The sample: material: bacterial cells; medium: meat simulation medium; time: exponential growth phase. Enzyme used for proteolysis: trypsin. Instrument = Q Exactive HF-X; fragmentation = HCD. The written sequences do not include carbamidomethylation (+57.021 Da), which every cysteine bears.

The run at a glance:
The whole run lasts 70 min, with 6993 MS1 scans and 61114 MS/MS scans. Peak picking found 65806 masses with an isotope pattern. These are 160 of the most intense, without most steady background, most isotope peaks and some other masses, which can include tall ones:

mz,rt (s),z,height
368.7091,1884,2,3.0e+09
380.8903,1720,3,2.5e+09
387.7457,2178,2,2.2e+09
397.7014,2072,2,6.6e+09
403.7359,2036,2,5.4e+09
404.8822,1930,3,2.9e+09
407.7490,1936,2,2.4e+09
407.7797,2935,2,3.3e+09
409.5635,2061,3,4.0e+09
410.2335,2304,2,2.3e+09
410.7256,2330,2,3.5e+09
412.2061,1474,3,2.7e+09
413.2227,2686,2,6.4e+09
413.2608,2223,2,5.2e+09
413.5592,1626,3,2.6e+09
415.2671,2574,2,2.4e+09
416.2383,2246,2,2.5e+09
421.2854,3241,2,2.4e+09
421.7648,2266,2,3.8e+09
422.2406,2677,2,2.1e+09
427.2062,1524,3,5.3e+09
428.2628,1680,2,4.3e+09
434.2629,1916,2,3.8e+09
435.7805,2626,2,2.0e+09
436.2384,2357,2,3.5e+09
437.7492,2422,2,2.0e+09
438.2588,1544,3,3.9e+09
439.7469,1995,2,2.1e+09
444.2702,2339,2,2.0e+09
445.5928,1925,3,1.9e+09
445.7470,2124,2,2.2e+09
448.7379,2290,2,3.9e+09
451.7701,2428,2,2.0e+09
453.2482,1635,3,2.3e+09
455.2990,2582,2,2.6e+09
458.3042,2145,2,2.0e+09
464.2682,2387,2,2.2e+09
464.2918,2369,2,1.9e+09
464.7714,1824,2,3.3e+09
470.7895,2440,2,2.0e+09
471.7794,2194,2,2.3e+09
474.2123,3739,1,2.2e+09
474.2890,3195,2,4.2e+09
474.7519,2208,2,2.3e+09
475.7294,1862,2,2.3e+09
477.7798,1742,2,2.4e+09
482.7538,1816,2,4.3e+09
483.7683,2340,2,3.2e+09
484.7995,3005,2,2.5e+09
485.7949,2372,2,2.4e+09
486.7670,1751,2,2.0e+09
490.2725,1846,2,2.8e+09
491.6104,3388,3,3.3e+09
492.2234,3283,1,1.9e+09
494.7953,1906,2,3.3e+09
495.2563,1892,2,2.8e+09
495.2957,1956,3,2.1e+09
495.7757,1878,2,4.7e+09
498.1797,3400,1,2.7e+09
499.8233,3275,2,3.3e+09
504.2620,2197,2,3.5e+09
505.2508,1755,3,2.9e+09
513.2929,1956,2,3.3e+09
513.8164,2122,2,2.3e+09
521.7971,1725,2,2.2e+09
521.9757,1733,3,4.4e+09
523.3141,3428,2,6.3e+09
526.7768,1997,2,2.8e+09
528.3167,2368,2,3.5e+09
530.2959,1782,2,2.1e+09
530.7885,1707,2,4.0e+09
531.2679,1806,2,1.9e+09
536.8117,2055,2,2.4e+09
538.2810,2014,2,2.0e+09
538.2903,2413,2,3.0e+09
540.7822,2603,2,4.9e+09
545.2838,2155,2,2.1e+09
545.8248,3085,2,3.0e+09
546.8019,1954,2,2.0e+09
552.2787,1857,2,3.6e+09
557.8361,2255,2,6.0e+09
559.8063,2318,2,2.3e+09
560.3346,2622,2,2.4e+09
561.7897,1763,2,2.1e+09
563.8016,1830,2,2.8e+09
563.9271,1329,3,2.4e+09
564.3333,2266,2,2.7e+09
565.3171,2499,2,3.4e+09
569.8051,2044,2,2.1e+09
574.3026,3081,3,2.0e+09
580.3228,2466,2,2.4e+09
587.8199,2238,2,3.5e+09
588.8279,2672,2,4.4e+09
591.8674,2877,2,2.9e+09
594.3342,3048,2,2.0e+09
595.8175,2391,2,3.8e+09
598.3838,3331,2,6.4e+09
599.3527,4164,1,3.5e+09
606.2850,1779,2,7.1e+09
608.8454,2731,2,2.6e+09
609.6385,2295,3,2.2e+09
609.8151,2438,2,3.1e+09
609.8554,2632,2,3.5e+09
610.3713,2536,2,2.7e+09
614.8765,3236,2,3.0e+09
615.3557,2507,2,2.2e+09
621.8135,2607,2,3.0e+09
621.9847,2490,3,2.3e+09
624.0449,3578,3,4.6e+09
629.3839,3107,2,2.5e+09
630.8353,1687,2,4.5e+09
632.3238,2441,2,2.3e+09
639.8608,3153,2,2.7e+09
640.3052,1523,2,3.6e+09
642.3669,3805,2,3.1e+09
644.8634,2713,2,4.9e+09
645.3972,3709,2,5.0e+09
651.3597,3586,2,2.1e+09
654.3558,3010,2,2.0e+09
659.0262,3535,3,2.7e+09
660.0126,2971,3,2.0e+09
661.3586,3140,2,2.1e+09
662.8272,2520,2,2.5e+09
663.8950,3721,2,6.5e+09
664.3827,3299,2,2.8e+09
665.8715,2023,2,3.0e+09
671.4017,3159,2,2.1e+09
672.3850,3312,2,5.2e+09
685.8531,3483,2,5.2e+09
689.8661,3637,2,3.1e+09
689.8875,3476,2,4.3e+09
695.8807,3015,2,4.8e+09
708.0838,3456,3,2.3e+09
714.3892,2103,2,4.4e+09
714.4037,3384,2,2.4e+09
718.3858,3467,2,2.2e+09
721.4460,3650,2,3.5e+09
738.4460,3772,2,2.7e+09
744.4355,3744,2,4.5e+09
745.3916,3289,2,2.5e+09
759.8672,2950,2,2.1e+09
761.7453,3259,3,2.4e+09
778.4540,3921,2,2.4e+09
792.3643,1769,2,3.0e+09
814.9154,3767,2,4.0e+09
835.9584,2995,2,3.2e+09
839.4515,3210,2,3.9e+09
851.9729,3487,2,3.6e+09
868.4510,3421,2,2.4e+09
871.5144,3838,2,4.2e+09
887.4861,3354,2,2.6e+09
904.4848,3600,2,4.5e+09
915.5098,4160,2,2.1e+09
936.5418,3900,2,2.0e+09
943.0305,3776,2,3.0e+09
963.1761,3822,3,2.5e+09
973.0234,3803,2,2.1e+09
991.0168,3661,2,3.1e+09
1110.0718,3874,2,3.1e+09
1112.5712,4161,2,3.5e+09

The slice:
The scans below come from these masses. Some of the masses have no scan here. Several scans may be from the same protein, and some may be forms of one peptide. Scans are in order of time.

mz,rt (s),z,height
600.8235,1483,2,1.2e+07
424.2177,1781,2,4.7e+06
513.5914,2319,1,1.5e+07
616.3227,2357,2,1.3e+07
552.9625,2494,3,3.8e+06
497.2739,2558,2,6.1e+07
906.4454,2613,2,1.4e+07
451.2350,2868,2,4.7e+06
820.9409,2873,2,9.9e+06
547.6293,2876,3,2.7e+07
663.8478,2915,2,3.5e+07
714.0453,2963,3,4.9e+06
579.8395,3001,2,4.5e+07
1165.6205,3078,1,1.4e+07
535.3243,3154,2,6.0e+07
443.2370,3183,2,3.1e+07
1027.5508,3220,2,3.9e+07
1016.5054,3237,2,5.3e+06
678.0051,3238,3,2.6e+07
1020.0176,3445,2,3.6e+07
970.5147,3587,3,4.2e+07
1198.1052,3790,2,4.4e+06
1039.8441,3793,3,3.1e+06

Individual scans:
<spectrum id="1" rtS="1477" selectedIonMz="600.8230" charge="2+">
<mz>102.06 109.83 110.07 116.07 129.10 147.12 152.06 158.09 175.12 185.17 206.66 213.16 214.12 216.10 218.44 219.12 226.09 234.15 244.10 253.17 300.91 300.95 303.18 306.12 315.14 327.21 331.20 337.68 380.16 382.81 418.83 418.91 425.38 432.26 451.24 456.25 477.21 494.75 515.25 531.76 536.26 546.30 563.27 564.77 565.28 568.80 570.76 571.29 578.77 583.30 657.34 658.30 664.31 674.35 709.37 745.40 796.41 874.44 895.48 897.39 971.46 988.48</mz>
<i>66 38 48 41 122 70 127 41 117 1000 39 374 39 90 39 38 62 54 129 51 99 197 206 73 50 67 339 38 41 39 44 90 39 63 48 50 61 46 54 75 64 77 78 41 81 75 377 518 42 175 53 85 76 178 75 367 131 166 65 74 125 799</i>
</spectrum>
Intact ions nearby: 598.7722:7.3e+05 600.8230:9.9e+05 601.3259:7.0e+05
Matched peaks:
- 147.12: y1
- 234.15: y2
- 331.20: y3
- 432.26: y4
- 546.30: y5
- 674.35: y6
- 337.68: y6++
- 745.40: y7
- 874.44: y8
- 988.48: y9
- 494.75: y9++
- 213.16: b2
- 327.21: b3
- 456.25: b4
- 129.10: y1-H2O
- 657.34: y6-NH3
- 971.46: y9-NH3
- 185.17: a2
- 214.12: internal-VN
- 216.10: internal-NT
- 226.09: internal-NE-H2O
- 244.10: internal-NE
- 315.14: internal-NEA
- 102.06: Imm-E
Plausible peptides:
* LVNEAQNTPSK: 99%
From: Cadmium-translocating P-type ATPase (cadA, A0A7Z8G4N3)

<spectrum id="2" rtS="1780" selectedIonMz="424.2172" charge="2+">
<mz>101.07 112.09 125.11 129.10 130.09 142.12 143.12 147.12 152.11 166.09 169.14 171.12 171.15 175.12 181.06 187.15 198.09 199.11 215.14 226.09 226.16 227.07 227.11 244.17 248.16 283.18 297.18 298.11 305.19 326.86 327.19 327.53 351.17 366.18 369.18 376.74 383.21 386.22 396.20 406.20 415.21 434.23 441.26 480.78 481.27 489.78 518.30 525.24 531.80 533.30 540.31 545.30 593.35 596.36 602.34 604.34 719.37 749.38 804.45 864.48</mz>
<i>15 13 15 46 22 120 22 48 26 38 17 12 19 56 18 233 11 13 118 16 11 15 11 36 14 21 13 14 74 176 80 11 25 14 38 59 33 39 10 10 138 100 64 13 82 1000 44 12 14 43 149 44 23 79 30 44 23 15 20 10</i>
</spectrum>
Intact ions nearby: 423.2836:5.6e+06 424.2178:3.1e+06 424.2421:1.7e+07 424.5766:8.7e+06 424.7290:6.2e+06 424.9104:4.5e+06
Matched peaks:
- 147.12: y1
- 533.30: y4
- 604.34: y5
- 719.37: y6
- 130.09: y1-NH3
- 351.17: y6-H2O++
- 226.09: b3-H2O
- 101.07: a2
- 415.21: parent-H2O++
Plausible peptides:
* GADAEKEK: 65%
From: Beta-glucosidase BglX (bglX, A0AAW9JMJ4), if the peptide is right

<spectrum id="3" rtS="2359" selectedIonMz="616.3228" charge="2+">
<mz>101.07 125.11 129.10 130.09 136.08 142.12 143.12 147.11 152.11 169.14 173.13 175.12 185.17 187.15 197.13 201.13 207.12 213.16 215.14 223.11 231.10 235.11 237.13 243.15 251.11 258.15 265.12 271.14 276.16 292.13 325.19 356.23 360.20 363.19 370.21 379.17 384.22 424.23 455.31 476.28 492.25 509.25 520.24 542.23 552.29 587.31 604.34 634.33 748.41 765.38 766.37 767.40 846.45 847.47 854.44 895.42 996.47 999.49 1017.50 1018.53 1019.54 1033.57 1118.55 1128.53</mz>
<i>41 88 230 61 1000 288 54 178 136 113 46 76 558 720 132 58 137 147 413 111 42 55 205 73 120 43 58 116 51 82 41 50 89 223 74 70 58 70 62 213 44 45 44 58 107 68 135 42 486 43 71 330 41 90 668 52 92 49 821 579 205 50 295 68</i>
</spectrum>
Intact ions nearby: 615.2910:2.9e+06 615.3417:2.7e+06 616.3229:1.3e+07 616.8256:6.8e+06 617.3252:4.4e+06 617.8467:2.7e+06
Matched peaks:
- 147.11: y1
- 276.16: y2
- 363.19: y3
- 476.28: y4
- 604.34: y5
- 767.40: y6
- 854.44: y7
- 1017.50: y8
- 509.25: y8++
- 1118.55: y9
- 215.14: b2
- 129.10: y1-H2O
- 130.09: y1-NH3
- 258.15: y2-H2O
- 587.31: y5-NH3
- 999.49: y8-H2O
- 197.13: b2-H2O
- 360.20: b3-H2O
- 187.15: a2
- 173.13: internal-LS-CO
- 201.13: internal-LS
- 223.11: internal-YS-CO
- 237.13: internal-TY-CO
- 251.11: internal-YS
- 265.12: internal-TY
- 292.13: internal-YQ
- 379.17: internal-SYQ
- 492.25: internal-SYQL
- 542.23: internal-YSYQ
- 101.07: Imm-Q
- 136.08: Imm-Y
Plausible peptides:
* LTYSYQLSEK: 99%
From: Cadmium-translocating P-type ATPase (cadA, A0A7Z8G4N3)

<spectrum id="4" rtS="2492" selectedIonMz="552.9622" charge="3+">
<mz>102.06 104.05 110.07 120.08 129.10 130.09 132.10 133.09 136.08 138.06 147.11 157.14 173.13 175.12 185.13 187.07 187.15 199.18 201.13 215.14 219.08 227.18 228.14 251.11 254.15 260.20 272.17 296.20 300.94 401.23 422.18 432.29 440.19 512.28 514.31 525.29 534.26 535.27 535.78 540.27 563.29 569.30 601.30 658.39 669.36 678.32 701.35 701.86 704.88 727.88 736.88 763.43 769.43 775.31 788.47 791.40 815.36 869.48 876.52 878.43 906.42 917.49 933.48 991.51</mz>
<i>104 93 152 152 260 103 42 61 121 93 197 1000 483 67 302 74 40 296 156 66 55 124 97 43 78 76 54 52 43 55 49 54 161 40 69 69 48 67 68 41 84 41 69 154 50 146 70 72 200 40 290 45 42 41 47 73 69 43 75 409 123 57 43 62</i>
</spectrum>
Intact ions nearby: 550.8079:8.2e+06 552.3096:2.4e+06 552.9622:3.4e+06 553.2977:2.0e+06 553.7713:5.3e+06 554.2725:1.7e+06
Matched peaks:
- 147.11: y1
- 260.20: y2
- 432.29: y4
- 658.39: y6
- 933.48: y8
- 535.78: y9++
- 601.30: y10++
- 701.35: y12++
- 736.88: y13++
- 185.13: b2
- 129.10: y1-H2O
- 130.09: y1-NH3
- 272.17: y5-H2O++
- 769.43: y7-NH3
- 869.48: y8-CH4SO
- 569.30: y10-CH4SO++
- 669.36: y12-CH4SO++
- 704.88: y13-CH4SO++
- 727.88: y13-H2O++
- 157.14: a2
- 512.28: internal-PETAL
- 102.06: Imm-E
- 104.05: Imm-M
- 110.07: Imm-H
- 701.86: y12++ isotope
Plausible peptides:
* AIASLMHM[Oxidation]QPETALK: 90%
* AIASLM[Oxidation]HMQPETALK: 10%
From: Cadmium-translocating P-type ATPase (cadA, A0A7Z8G4N3)

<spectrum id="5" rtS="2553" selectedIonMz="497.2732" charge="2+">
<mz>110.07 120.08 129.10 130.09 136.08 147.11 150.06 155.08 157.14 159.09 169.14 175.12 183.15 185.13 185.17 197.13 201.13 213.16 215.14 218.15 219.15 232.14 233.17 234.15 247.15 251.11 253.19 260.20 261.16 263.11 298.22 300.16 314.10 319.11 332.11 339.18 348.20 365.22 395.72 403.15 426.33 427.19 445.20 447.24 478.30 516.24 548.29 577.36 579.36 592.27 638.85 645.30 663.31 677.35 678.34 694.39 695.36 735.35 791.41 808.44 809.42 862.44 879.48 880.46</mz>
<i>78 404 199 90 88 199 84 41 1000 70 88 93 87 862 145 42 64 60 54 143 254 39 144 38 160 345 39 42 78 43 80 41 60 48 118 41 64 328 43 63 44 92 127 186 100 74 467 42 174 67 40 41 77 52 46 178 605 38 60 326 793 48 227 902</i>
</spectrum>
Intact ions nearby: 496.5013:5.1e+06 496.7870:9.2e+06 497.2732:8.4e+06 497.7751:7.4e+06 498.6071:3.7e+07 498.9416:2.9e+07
Matched peaks:
- 147.11: y1
- 218.15: y2
- 365.22: y3
- 579.36: y5
- 694.39: y6
- 809.42: y7
- 880.46: y8
- 185.13: b2
- 300.16: b3
- 516.24: b5
- 129.10: y1-H2O
- 130.09: y1-NH3
- 201.13: y2-NH3
- 348.20: y3-NH3
- 791.41: y7-H2O
- 862.44: y8-H2O
- 157.14: a2
- 197.13: internal-TL-H2O
- 215.14: internal-TL
- 233.17: internal-LF-CO
- 261.16: internal-LF
- 314.10: internal-DDT-H2O
- 332.11: internal-DDT
- 403.15: internal-ADDT
- 445.20: internal-DDTL
- 120.08: Imm-F
Plausible peptides:
* IADDTLFAK: 99%
From: Cadmium-translocating P-type ATPase (cadA, A0A7Z8G4N3)
Apparently also in the isolation window: IAIFTGTNR [z=2] - y1 175.12, b3 298.22, y4 447.24, y5 548.29, y6 695.36, y7 808.44, y8 879.48

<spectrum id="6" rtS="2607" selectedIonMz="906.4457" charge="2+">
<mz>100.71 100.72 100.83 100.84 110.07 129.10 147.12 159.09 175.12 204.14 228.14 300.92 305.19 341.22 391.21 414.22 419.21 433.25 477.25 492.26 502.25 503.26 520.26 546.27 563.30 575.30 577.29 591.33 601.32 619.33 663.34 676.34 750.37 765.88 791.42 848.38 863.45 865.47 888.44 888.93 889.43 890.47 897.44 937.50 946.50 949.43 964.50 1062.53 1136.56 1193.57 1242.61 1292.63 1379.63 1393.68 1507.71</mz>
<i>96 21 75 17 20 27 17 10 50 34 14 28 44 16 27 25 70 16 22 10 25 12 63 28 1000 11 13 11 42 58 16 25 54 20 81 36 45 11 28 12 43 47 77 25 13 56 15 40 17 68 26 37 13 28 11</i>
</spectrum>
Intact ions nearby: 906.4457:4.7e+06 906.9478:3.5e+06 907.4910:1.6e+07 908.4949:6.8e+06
Matched peaks:
- 147.12: y1
- 204.14: y2
- 305.19: y3
- 433.25: y4
- 676.34: y6
- 848.38: y8
- 949.43: y9
- 1062.53: y10
- 1193.57: y11
- 1292.63: y12
- 1393.68: y13
- 765.88: y14++
- 419.21: b4
- 520.26: b5
- 619.33: b6
- 750.37: b7
- 863.45: b8
- 964.50: b9
- 1136.56: b11
- 1379.63: b13
- 1507.71: b14
- 129.10: y1-H2O
- 502.25: b5-H2O
- 601.32: b6-H2O
- 946.50: b9-H2O
- 391.21: a4
- 492.26: a5
- 591.33: a6
- 897.44: parent-H2O++
- 110.07: Imm-H
Plausible peptides:
* [Gln->pyro-Glu]-QGIHTVMLTGDNEQTGK: 99%
From: Cadmium-translocating P-type ATPase (cadA, A0A7Z8G4N3)

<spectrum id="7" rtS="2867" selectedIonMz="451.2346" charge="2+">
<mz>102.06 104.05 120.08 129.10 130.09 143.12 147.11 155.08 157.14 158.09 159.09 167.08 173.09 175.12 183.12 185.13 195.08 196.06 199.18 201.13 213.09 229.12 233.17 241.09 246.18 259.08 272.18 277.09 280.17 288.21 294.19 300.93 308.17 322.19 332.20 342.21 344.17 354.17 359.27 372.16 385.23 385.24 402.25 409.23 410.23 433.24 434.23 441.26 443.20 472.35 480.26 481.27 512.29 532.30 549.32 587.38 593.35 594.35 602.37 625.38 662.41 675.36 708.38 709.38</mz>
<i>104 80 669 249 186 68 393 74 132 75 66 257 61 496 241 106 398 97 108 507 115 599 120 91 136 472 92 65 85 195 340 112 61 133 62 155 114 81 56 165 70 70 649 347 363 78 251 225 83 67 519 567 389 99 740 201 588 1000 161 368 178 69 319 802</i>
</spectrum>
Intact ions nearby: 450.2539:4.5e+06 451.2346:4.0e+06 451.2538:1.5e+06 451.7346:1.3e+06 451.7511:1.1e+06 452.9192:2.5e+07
Matched peaks:
- 147.11: y1
- 294.19: y2
- 441.26: y3
- 512.29: y4
- 625.38: y5
- 277.09: b2
- 129.10: y1-H2O
- 130.09: y1-NH3
- 213.09: b2-CH4SO
- 259.08: b2-H2O
- 372.16: b3-H2O
- 443.20: b4-H2O
- 102.06: a1
- 332.20: internal-IAF
- 104.05: Imm-M
- 120.08: Imm-F
Plausible peptides:
* EM[Oxidation]IAFFK: 99%
From: Cadmium-translocating P-type ATPase (cadA, A0A7Z8G4N3)

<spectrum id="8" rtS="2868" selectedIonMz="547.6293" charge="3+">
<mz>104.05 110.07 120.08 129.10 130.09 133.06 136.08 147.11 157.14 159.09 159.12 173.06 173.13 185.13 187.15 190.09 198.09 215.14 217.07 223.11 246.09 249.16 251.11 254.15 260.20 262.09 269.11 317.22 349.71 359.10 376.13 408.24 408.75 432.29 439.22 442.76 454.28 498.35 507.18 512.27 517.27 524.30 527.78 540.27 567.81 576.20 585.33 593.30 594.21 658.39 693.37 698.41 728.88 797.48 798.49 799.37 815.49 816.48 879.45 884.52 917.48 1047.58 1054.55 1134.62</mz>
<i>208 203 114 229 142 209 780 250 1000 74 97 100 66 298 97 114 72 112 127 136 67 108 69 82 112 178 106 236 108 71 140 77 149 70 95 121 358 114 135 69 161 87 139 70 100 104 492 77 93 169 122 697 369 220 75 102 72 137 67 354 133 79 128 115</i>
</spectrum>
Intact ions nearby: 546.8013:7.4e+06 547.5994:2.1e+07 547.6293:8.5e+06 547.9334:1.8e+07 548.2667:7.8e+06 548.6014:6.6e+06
Relative to scan 4, the neutral mass is about 16.00 Da lighter. The peaks in common include that scan's b2, y1, y2, y4 and y6. Moved by the same mass, divided by the ion's charge: that scan's y8 to 917.48, y9++ to 527.78, y10++ to 593.30, y13++ to 728.88.
Matched peaks:
- 147.11: y1
- 260.20: y2
- 432.29: y4
- 658.39: y6
- 917.48: y8
- 1054.55: y9
- 527.78: y9++
- 593.30: y10++
- 728.88: y13++
- 185.13: b2
- 129.10: y1-H2O
- 130.09: y1-NH3
- 157.14: a2
- 104.05: Imm-M
- 110.07: Imm-H
Plausible peptides:
* AIASLMHMQPETALK: 99%
From: Cadmium-translocating P-type ATPase (cadA, A0A7Z8G4N3)
Apparently also in the isolation window: M[Oxidation]NNMSYSVLMHGLK [z=3] - b2 262.09, y3 317.22, b3 376.13, y4 454.28, b4 507.18, y5 585.33, y6 698.41, y7 797.48, y8 884.52, y9 1047.58, y10 1134.62

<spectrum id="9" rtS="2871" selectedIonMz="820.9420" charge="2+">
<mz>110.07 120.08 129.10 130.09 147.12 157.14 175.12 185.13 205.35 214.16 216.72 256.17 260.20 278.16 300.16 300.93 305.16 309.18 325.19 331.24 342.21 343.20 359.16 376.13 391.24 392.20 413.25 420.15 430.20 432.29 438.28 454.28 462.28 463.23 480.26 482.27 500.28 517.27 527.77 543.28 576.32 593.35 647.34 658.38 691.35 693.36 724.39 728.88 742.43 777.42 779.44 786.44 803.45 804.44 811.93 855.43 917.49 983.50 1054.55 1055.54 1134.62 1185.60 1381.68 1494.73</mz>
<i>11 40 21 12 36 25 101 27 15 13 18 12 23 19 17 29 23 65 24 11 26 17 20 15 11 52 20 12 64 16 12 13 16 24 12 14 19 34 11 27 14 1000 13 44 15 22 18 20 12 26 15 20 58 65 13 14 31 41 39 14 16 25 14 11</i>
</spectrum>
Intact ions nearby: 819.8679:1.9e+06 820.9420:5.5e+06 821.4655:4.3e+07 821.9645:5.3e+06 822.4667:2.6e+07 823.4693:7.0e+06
The same neutral mass as scan 8, in a different charge state and at about the same time. The peaks in common include scan 8's y1, y2, y4, y6, y8, y9, y9++ and y13++.
Matched peaks:
- 147.12: y1
- 260.20: y2
- 331.24: y3
- 432.29: y4
- 658.38: y6
- 786.44: y7
- 917.49: y8
- 1054.55: y9
- 527.77: y9++
- 1185.60: y10
- 693.36: y12++
- 728.88: y13++
- 185.13: b2
- 256.17: b3
- 343.20: b4
- 724.39: b7
- 855.43: b8
- 983.50: b9
- 1381.68: b13
- 129.10: y1-H2O
- 130.09: y1-NH3
- 325.19: b4-H2O
- 438.28: b5-H2O
- 157.14: a2
- 811.93: parent-H2O++
- 110.07: Imm-H
Plausible peptides:
* AIASLMHMQPETALK: 99%
From: Cadmium-translocating P-type ATPase (cadA, A0A7Z8G4N3)

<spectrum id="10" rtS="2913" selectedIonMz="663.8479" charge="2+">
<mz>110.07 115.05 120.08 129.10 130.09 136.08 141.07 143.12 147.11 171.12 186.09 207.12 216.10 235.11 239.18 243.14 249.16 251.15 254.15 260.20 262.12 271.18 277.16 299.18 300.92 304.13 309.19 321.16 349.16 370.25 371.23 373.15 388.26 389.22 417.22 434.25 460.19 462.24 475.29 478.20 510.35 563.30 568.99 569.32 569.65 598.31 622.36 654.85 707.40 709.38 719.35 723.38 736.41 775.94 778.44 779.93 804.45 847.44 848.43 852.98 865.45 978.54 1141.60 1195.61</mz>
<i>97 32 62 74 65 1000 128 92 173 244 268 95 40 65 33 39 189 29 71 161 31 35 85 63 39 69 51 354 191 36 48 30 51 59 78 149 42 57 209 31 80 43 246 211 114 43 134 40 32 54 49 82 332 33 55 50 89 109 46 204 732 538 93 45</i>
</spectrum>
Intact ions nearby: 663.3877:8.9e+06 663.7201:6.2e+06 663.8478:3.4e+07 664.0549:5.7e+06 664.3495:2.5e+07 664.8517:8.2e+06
Matched peaks:
- 147.11: y1
- 260.20: y2
- 388.26: y3
- 475.29: y4
- 622.36: y5
- 736.41: y6
- 865.45: y7
- 978.54: y8
- 1141.60: y9
- 115.05: b2
- 186.09: b3
- 349.16: b4
- 462.24: b5
- 129.10: y1-H2O
- 130.09: y1-NH3
- 370.25: y3-H2O
- 371.23: y3-NH3
- 847.44: y7-H2O
- 848.43: y7-NH3
- 1195.61: y10-NH3
- 598.31: y10-NH3++
- 321.16: a4
- 434.25: a5
- 207.12: internal-AY-CO
- 216.10: internal-SQ
- 235.11: internal-AY
- 243.14: internal-LE
- 249.16: internal-YL-CO
- 262.12: internal-NF
- 277.16: internal-YL
- 478.20: internal-ENFS
- 120.08: Imm-F
- 136.08: Imm-Y
Plausible peptides:
* GGAYLENFSQLK: 99%
From: Cadmium-translocating P-type ATPase (cadA, A0A7Z8G4N3)

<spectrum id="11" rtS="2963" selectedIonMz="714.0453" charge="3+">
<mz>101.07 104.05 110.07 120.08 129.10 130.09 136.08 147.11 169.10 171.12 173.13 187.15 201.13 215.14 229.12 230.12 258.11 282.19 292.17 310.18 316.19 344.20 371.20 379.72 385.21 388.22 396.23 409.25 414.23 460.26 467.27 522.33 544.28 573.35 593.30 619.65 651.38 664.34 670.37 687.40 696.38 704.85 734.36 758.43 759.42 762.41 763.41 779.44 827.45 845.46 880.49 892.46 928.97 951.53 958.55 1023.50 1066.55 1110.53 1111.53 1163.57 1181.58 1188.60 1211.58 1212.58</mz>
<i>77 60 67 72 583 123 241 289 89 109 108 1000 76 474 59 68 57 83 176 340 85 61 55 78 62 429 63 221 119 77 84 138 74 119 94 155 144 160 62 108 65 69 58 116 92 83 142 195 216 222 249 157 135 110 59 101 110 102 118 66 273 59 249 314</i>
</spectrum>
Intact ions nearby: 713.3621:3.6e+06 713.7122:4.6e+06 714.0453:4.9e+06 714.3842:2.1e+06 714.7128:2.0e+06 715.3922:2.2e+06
Matched peaks: no ion series assigned
Plausible peptides: unidentified

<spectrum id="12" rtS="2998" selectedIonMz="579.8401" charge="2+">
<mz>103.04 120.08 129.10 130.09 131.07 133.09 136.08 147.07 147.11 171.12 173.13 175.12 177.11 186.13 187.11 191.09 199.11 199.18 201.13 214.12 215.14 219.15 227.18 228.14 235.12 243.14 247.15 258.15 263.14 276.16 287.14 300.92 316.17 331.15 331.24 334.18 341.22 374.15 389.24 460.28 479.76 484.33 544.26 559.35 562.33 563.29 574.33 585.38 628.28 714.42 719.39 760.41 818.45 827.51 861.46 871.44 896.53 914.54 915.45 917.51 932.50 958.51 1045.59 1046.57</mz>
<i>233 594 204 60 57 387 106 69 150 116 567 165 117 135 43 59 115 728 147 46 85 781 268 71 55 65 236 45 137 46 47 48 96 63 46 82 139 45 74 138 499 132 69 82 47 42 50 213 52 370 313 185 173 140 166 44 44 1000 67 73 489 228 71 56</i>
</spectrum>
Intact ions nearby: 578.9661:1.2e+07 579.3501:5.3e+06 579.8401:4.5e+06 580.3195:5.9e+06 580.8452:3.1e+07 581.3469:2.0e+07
Matched peaks:
- 147.11: y1
- 276.16: y2
- 389.24: y3
- 460.28: y4
- 559.35: y5
- 719.39: y6
- 818.45: y7
- 932.50: y8
- 1045.59: y9
- 227.18: b2
- 341.22: b3
- 129.10: y1-H2O
- 130.09: y1-NH3
- 258.15: y2-H2O
- 199.18: a2
- 331.15: internal-CVA
Plausible peptides:
* LLNVCVALEK: 99%
From: Cadmium-translocating P-type ATPase (cadA, A0A7Z8G4N3)

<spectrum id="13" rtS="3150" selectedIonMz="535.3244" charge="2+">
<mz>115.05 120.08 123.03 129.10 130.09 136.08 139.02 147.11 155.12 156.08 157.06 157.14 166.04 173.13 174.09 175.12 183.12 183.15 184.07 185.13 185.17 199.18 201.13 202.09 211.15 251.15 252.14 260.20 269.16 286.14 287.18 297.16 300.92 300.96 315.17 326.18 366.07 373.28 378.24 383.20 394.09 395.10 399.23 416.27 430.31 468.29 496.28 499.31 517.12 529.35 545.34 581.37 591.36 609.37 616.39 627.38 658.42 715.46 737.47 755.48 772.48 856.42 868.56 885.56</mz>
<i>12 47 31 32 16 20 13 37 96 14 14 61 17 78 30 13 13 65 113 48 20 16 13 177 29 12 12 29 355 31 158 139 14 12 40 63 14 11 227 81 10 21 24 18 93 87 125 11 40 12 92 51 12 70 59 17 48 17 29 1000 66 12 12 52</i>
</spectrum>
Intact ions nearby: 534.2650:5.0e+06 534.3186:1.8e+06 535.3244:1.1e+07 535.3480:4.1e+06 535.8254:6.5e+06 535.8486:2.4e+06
Matched peaks:
- 147.11: y1
- 260.20: y2
- 373.28: y3
- 430.31: y4
- 545.34: y5
- 658.42: y6
- 755.48: y7
- 378.24: y7++
- 868.56: y8
- 115.05: b2
- 202.09: b3
- 315.17: b4
- 129.10: y1-H2O
- 130.09: y1-NH3
- 737.47: y7-H2O
- 184.07: b3-H2O
- 297.16: b4-H2O
- 174.09: a3
- 287.18: a4
- 173.13: internal-SI-CO
- 183.12: internal-SI-H2O
- 183.15: internal-IP-CO
- 201.13: internal-SI
- 211.15: internal-IP
- 286.14: internal-IDG
- 326.18: internal-PID
- 383.20: internal-PIDG
- 399.23: internal-IDGL
- 496.28: internal-PIDGL
- 609.37: internal-PIDGLL
Plausible peptides:
* GGSIPIDGLLK: 99%
From: Cadmium-translocating P-type ATPase (cadA, A0A7Z8G4N3)

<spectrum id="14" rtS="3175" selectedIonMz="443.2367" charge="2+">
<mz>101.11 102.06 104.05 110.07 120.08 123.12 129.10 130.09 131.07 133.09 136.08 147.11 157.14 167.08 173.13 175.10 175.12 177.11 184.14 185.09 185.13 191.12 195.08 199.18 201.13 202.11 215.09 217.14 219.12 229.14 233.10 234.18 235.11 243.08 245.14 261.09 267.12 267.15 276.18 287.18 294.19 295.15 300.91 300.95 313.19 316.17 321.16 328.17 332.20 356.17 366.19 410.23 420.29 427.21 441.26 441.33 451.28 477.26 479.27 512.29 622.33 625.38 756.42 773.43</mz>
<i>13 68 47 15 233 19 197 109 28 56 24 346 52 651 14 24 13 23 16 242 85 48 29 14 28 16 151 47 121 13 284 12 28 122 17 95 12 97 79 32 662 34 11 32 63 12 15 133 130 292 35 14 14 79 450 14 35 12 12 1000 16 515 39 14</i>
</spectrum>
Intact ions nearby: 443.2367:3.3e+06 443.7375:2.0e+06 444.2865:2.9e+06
Against scan 7, the neutral mass is about 16.00 Da lighter. Recurring here: that scan's y1, y2, y3, y4 and y5. Shifted by that mass: scan 7's b2 to 261.09.
Matched peaks:
- 147.11: y1
- 294.19: y2
- 441.26: y3
- 512.29: y4
- 625.38: y5
- 313.19: y5++
- 756.42: y6
- 261.09: b2
- 129.10: y1-H2O
- 130.09: y1-NH3
- 276.18: y2-H2O
- 243.08: b2-H2O
- 356.17: b3-H2O
- 427.21: b4-H2O
- 102.06: a1
- 233.10: a2
- 157.14: internal-IA-CO
- 185.13: internal-IA
- 191.12: internal-AF-CO
- 217.14: internal-MI-CO
- 219.12: internal-AF
- 245.14: internal-MI
- 267.15: internal-FF-CO
- 295.15: internal-FF
- 316.17: internal-MIA
- 332.20: internal-IAF
- 366.19: internal-AFF
- 479.27: internal-IAFF
- 101.11: Imm-K
- 104.05: Imm-M
- 120.08: Imm-F
Plausible peptides:
* EMIAFFK: 99%
From: Cadmium-translocating P-type ATPase (cadA, A0A7Z8G4N3)

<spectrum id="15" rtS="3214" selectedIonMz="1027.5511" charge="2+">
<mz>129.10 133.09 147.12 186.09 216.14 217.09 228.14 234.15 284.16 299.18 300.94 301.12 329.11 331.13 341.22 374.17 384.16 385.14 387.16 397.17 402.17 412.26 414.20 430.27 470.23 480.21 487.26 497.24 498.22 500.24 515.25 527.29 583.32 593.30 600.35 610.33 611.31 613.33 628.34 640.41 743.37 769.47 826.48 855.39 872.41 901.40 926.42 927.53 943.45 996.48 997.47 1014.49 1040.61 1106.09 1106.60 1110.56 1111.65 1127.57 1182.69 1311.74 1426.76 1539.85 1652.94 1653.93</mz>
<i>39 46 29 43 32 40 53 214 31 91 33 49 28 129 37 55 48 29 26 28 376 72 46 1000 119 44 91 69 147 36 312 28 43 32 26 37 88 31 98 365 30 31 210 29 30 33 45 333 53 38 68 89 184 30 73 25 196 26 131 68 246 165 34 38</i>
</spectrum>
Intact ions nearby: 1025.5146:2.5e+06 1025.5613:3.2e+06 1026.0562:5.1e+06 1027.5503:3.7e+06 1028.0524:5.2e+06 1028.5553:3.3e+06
Matched peaks:
- 147.12: y1
- 234.15: y2
- 430.27: y4
- 640.41: y6
- 826.48: y8
- 927.53: y9
- 1040.61: y10
- 1111.65: y11
- 1182.69: y12
- 1311.74: y13
- 1426.76: y14
- 1539.85: y15
- 1652.94: y16
- 217.09: b2
- 331.13: b3
- 402.17: b4
- 515.25: b5
- 628.34: b6
- 743.37: b7
- 872.41: b8
- 943.45: b9
- 1014.49: b10
- 1127.57: b11
- 129.10: y1-H2O
- 216.14: y2-H2O
- 412.26: y4-H2O
- 384.16: b4-H2O
- 497.24: b5-H2O
- 498.22: b5-NH3
- 610.33: b6-H2O
- 611.31: b6-NH3
- 855.39: b8-NH3
- 926.42: b9-NH3
- 996.48: b10-H2O
- 1110.56: b11-NH3
- 374.17: a4
- 487.26: a5
- 186.09: internal-NA
- 284.16: internal-PVS
- 299.18: internal-NAL
- 301.12: internal-DNA
- 387.16: internal-DEAA
- 414.20: internal-DNAL
- 1653.93: y16 isotope
Plausible peptides:
* TDNALIDEAAITGEPIPVSK: 99%
From: Cadmium-translocating P-type ATPase (cadA, A0A7Z8G4N3)

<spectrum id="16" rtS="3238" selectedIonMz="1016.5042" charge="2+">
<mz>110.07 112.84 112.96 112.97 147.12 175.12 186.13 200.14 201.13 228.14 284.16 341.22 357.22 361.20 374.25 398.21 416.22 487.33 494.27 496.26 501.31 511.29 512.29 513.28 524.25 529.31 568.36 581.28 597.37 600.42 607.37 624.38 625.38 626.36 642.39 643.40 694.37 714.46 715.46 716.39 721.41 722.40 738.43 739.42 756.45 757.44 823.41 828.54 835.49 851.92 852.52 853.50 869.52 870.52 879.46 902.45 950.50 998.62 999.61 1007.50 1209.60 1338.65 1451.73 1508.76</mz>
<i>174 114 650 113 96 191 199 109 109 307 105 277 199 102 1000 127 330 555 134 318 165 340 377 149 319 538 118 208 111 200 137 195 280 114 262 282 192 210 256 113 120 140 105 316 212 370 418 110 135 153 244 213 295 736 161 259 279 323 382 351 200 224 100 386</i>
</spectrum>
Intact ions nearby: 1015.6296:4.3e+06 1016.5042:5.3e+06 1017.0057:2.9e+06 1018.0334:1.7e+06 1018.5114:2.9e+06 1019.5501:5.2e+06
Matched peaks:
- 175.12: y1
- 361.20: y2
- 716.39: y5
- 879.46: y6
- 950.50: y7
- 1209.60: y9
- 1338.65: y10
- 1451.73: y11
- 1508.76: y12
- 851.92: y14++
- 902.45: y15++
- 524.25: b5
- 581.28: b6
- 694.37: b7
- 823.41: b8
- 201.13: a2
- 496.26: a5
- 1007.50: parent-H2O++
- 110.07: Imm-H
Plausible peptides:
* DITGHGLECVAYNQLWR: 99%
From: Cadmium-translocating P-type ATPase (cadA, A0A7Z8G4N3)

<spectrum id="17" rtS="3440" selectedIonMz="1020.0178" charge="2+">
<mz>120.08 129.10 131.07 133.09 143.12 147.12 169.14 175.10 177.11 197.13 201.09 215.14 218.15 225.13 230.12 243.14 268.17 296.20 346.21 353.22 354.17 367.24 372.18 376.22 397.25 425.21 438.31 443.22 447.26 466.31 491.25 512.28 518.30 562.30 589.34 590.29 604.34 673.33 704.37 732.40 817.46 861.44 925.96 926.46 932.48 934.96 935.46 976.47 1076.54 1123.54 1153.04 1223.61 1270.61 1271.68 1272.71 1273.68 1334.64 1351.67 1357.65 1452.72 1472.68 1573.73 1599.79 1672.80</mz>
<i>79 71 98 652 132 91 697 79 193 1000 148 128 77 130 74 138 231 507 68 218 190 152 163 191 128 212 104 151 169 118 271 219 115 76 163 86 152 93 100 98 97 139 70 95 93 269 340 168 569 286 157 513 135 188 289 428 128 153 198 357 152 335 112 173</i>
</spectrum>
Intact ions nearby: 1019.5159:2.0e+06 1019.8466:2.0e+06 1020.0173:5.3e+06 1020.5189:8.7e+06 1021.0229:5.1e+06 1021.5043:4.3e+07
Matched peaks:
- 147.12: y1
- 376.22: y3
- 491.25: y4
- 604.34: y5
- 732.40: y6
- 861.44: y7
- 976.47: y8
- 1123.54: y9
- 1270.61: y10
- 1357.65: y11
- 1472.68: y12
- 1573.73: y13
- 1672.80: y14
- 934.96: y16++
- 268.17: b3
- 367.24: b4
- 466.31: b5
- 129.10: y1-H2O
- 925.96: y16-H2O++
- 926.46: y16-NH3++
- 143.12: a2
- 438.31: a5
- 296.20: internal-PVV
- 397.25: internal-PVVT
- 512.28: internal-PVVTD
- 120.08: Imm-F
- 935.46: y16++ isotope
Plausible peptides:
* GIPVVTDSFFDEQIDTQK: 99%
From: Cadmium-translocating P-type ATPase (cadA, A0A7Z8G4N3)

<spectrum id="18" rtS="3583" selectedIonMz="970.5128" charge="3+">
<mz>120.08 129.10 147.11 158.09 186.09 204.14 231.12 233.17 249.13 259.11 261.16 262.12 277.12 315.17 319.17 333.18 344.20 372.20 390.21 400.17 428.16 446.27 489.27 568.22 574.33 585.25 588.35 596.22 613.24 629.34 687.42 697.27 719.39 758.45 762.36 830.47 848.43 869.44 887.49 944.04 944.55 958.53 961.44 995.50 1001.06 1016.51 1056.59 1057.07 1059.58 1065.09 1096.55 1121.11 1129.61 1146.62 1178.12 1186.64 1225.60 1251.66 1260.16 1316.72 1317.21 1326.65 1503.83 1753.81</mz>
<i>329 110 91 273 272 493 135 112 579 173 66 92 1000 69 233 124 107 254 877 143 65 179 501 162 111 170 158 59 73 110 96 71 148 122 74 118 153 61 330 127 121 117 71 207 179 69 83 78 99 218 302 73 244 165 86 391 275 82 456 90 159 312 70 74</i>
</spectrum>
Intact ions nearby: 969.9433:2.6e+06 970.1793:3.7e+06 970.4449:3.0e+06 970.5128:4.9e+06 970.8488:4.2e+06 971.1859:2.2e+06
Matched peaks:
- 147.11: y1
- 204.14: y2
- 333.18: y3
- 446.27: y4
- 574.33: y5
- 687.42: y6
- 758.45: y7
- 887.49: y8
- 958.53: y9
- 1059.58: y10
- 1146.62: y11
- 1503.83: y14
- 830.47: y15++
- 944.04: y17++
- 1001.06: y18++
- 1065.09: y19++
- 1129.61: y20++
- 1186.64: y21++
- 1260.16: y22++
- 1316.72: y23++
- 277.12: b2
- 390.21: b3
- 129.10: y1-H2O
- 315.17: y3-H2O
- 1121.11: y20-NH3++
- 1178.12: y21-NH3++
- 1251.66: y22-NH3++
- 259.11: b2-H2O
- 372.20: b3-H2O
- 762.36: b6-H2O
- 249.13: a2
- 233.17: internal-FI-CO
- 261.16: internal-FI
- 262.12: internal-FN
- 120.08: Imm-F
Plausible peptides:
* EFIFNEQNLNRPFLSTAEALQLEGK with an M+1 precursor: 99%
From: Cadmium-translocating P-type ATPase (cadA, A0A7Z8G4N3)

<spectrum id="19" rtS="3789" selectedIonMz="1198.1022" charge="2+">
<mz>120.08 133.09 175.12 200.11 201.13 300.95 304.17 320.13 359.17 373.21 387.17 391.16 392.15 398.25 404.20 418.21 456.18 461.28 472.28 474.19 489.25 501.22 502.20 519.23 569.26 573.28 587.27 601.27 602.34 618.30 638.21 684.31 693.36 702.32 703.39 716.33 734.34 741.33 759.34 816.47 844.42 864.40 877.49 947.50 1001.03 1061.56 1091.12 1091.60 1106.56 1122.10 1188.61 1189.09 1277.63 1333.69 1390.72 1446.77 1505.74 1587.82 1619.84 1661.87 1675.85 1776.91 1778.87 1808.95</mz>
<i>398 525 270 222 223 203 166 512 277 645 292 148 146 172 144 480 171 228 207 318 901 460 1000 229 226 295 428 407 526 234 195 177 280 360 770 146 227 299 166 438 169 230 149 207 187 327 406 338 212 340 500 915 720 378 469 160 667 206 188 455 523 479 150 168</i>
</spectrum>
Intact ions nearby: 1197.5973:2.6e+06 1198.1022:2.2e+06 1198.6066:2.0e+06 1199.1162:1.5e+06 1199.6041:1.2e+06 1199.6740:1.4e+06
Matched peaks:
- 461.28: y4
- 693.36: y6
- 877.49: y8
- 1106.56: y10
- 1333.69: y12
- 1446.77: y13
- 1661.87: y16
- 1808.95: y17
- 1061.56: y20++
- 474.19: b5
- 587.27: b6
- 734.34: b7
- 1587.82: y15-NH3
- 456.18: b5-H2O
- 569.26: b6-H2O
- 716.33: b7-H2O
- 1189.09: parent-H2O++
- 120.08: Imm-F
Plausible peptides:
* DTGAELFGGTINLNDALTMNVTK: 90%
From: Cadmium-translocating P-type ATPase (cadA, A0A7Z8G4N3)
Apparently also in the isolation window: QAGFDVTGLDLSENMLTLANER [z=2] - y1 175.12, b2 200.11, y2 304.17, b4 404.20, y3 418.21, y4 489.25, b5 519.23, b6 618.30, y7 816.47, y8 947.50, y11 1277.63, y12 1390.72, y13 1505.74, y15 1675.85, y16 1776.91

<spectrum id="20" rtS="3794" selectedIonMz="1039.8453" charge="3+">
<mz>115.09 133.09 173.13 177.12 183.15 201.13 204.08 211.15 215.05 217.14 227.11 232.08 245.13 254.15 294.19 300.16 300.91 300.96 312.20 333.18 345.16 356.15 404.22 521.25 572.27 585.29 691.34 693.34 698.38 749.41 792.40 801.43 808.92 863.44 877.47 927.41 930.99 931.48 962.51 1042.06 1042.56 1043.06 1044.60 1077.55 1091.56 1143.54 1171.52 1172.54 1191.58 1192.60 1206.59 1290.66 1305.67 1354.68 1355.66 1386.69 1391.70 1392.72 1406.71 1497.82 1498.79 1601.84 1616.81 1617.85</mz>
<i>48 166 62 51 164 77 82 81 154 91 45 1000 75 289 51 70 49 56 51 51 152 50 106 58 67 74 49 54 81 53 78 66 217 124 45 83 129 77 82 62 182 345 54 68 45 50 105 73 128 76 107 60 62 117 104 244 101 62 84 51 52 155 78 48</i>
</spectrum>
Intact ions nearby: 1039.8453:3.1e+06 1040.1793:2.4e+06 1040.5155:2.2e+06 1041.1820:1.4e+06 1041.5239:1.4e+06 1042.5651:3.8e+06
Matched peaks:
- 333.18: y3
- 404.22: y4
- 1091.56: y11
- 1192.60: y12
- 1392.72: y14
- 232.08: b2
- 345.16: b3
- 204.08: a2
- 294.19: internal-PIT-H2O
- 312.20: internal-PIT
- 356.15: internal-PEE
Plausible peptides:
* ACIPEESIHSM[Oxidation]PFPITVTDVASAIMAADK: 35%

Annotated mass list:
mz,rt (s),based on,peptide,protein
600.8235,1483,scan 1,LVNEAQNTPSK,cadA
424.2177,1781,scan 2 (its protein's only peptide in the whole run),GADAEKEK (uncertain),"bglX, if the peptide is right (rests on one peptide)"
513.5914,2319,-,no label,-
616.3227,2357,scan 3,LTYSYQLSEK,cadA
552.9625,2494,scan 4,AIASLMHM[Oxidation]QPETALK (site uncertain),cadA
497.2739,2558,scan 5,IADDTLFAK,cadA
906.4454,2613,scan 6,[Gln->pyro-Glu]-QGIHTVMLTGDNEQTGK,cadA
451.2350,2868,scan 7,EM[Oxidation]IAFFK,cadA
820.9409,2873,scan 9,AIASLMHMQPETALK,cadA
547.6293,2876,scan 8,AIASLMHMQPETALK,cadA
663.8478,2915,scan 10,GGAYLENFSQLK,cadA
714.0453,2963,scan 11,no label,-
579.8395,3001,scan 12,LLNVCVALEK,cadA
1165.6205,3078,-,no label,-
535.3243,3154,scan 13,GGSIPIDGLLK,cadA
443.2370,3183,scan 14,EMIAFFK,cadA
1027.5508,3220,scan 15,TDNALIDEAAITGEPIPVSK,cadA
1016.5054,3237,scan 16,DITGHGLECVAYNQLWR,cadA
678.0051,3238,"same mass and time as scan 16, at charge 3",DITGHGLECVAYNQLWR,cadA
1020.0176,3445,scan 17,GIPVVTDSFFDEQIDTQK,cadA
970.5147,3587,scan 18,EFIFNEQNLNRPFLSTAEALQLEGK with an M+1 precursor,cadA
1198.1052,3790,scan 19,DTGAELFGGTINLNDALTMNVTK,cadA
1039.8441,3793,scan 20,ACIPEESIHSM[Oxidation]PFPITVTDVASAIMAADK (only a guess),-

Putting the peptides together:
- Scans 1, 3, 4, 5, 6, 7, 8, 9, 10, 12, 13, 14, 15, 16, 17, 18 and 19: 14 peptides of Cadmium-translocating P-type ATPase (cadA, A0A7Z8G4N3). These scans cover residues 110-124, 150-212, 216-226, 304-315, 328-355, 384-400, 405-429, 456-462, 464-480 and 559-568 of its 625 residues.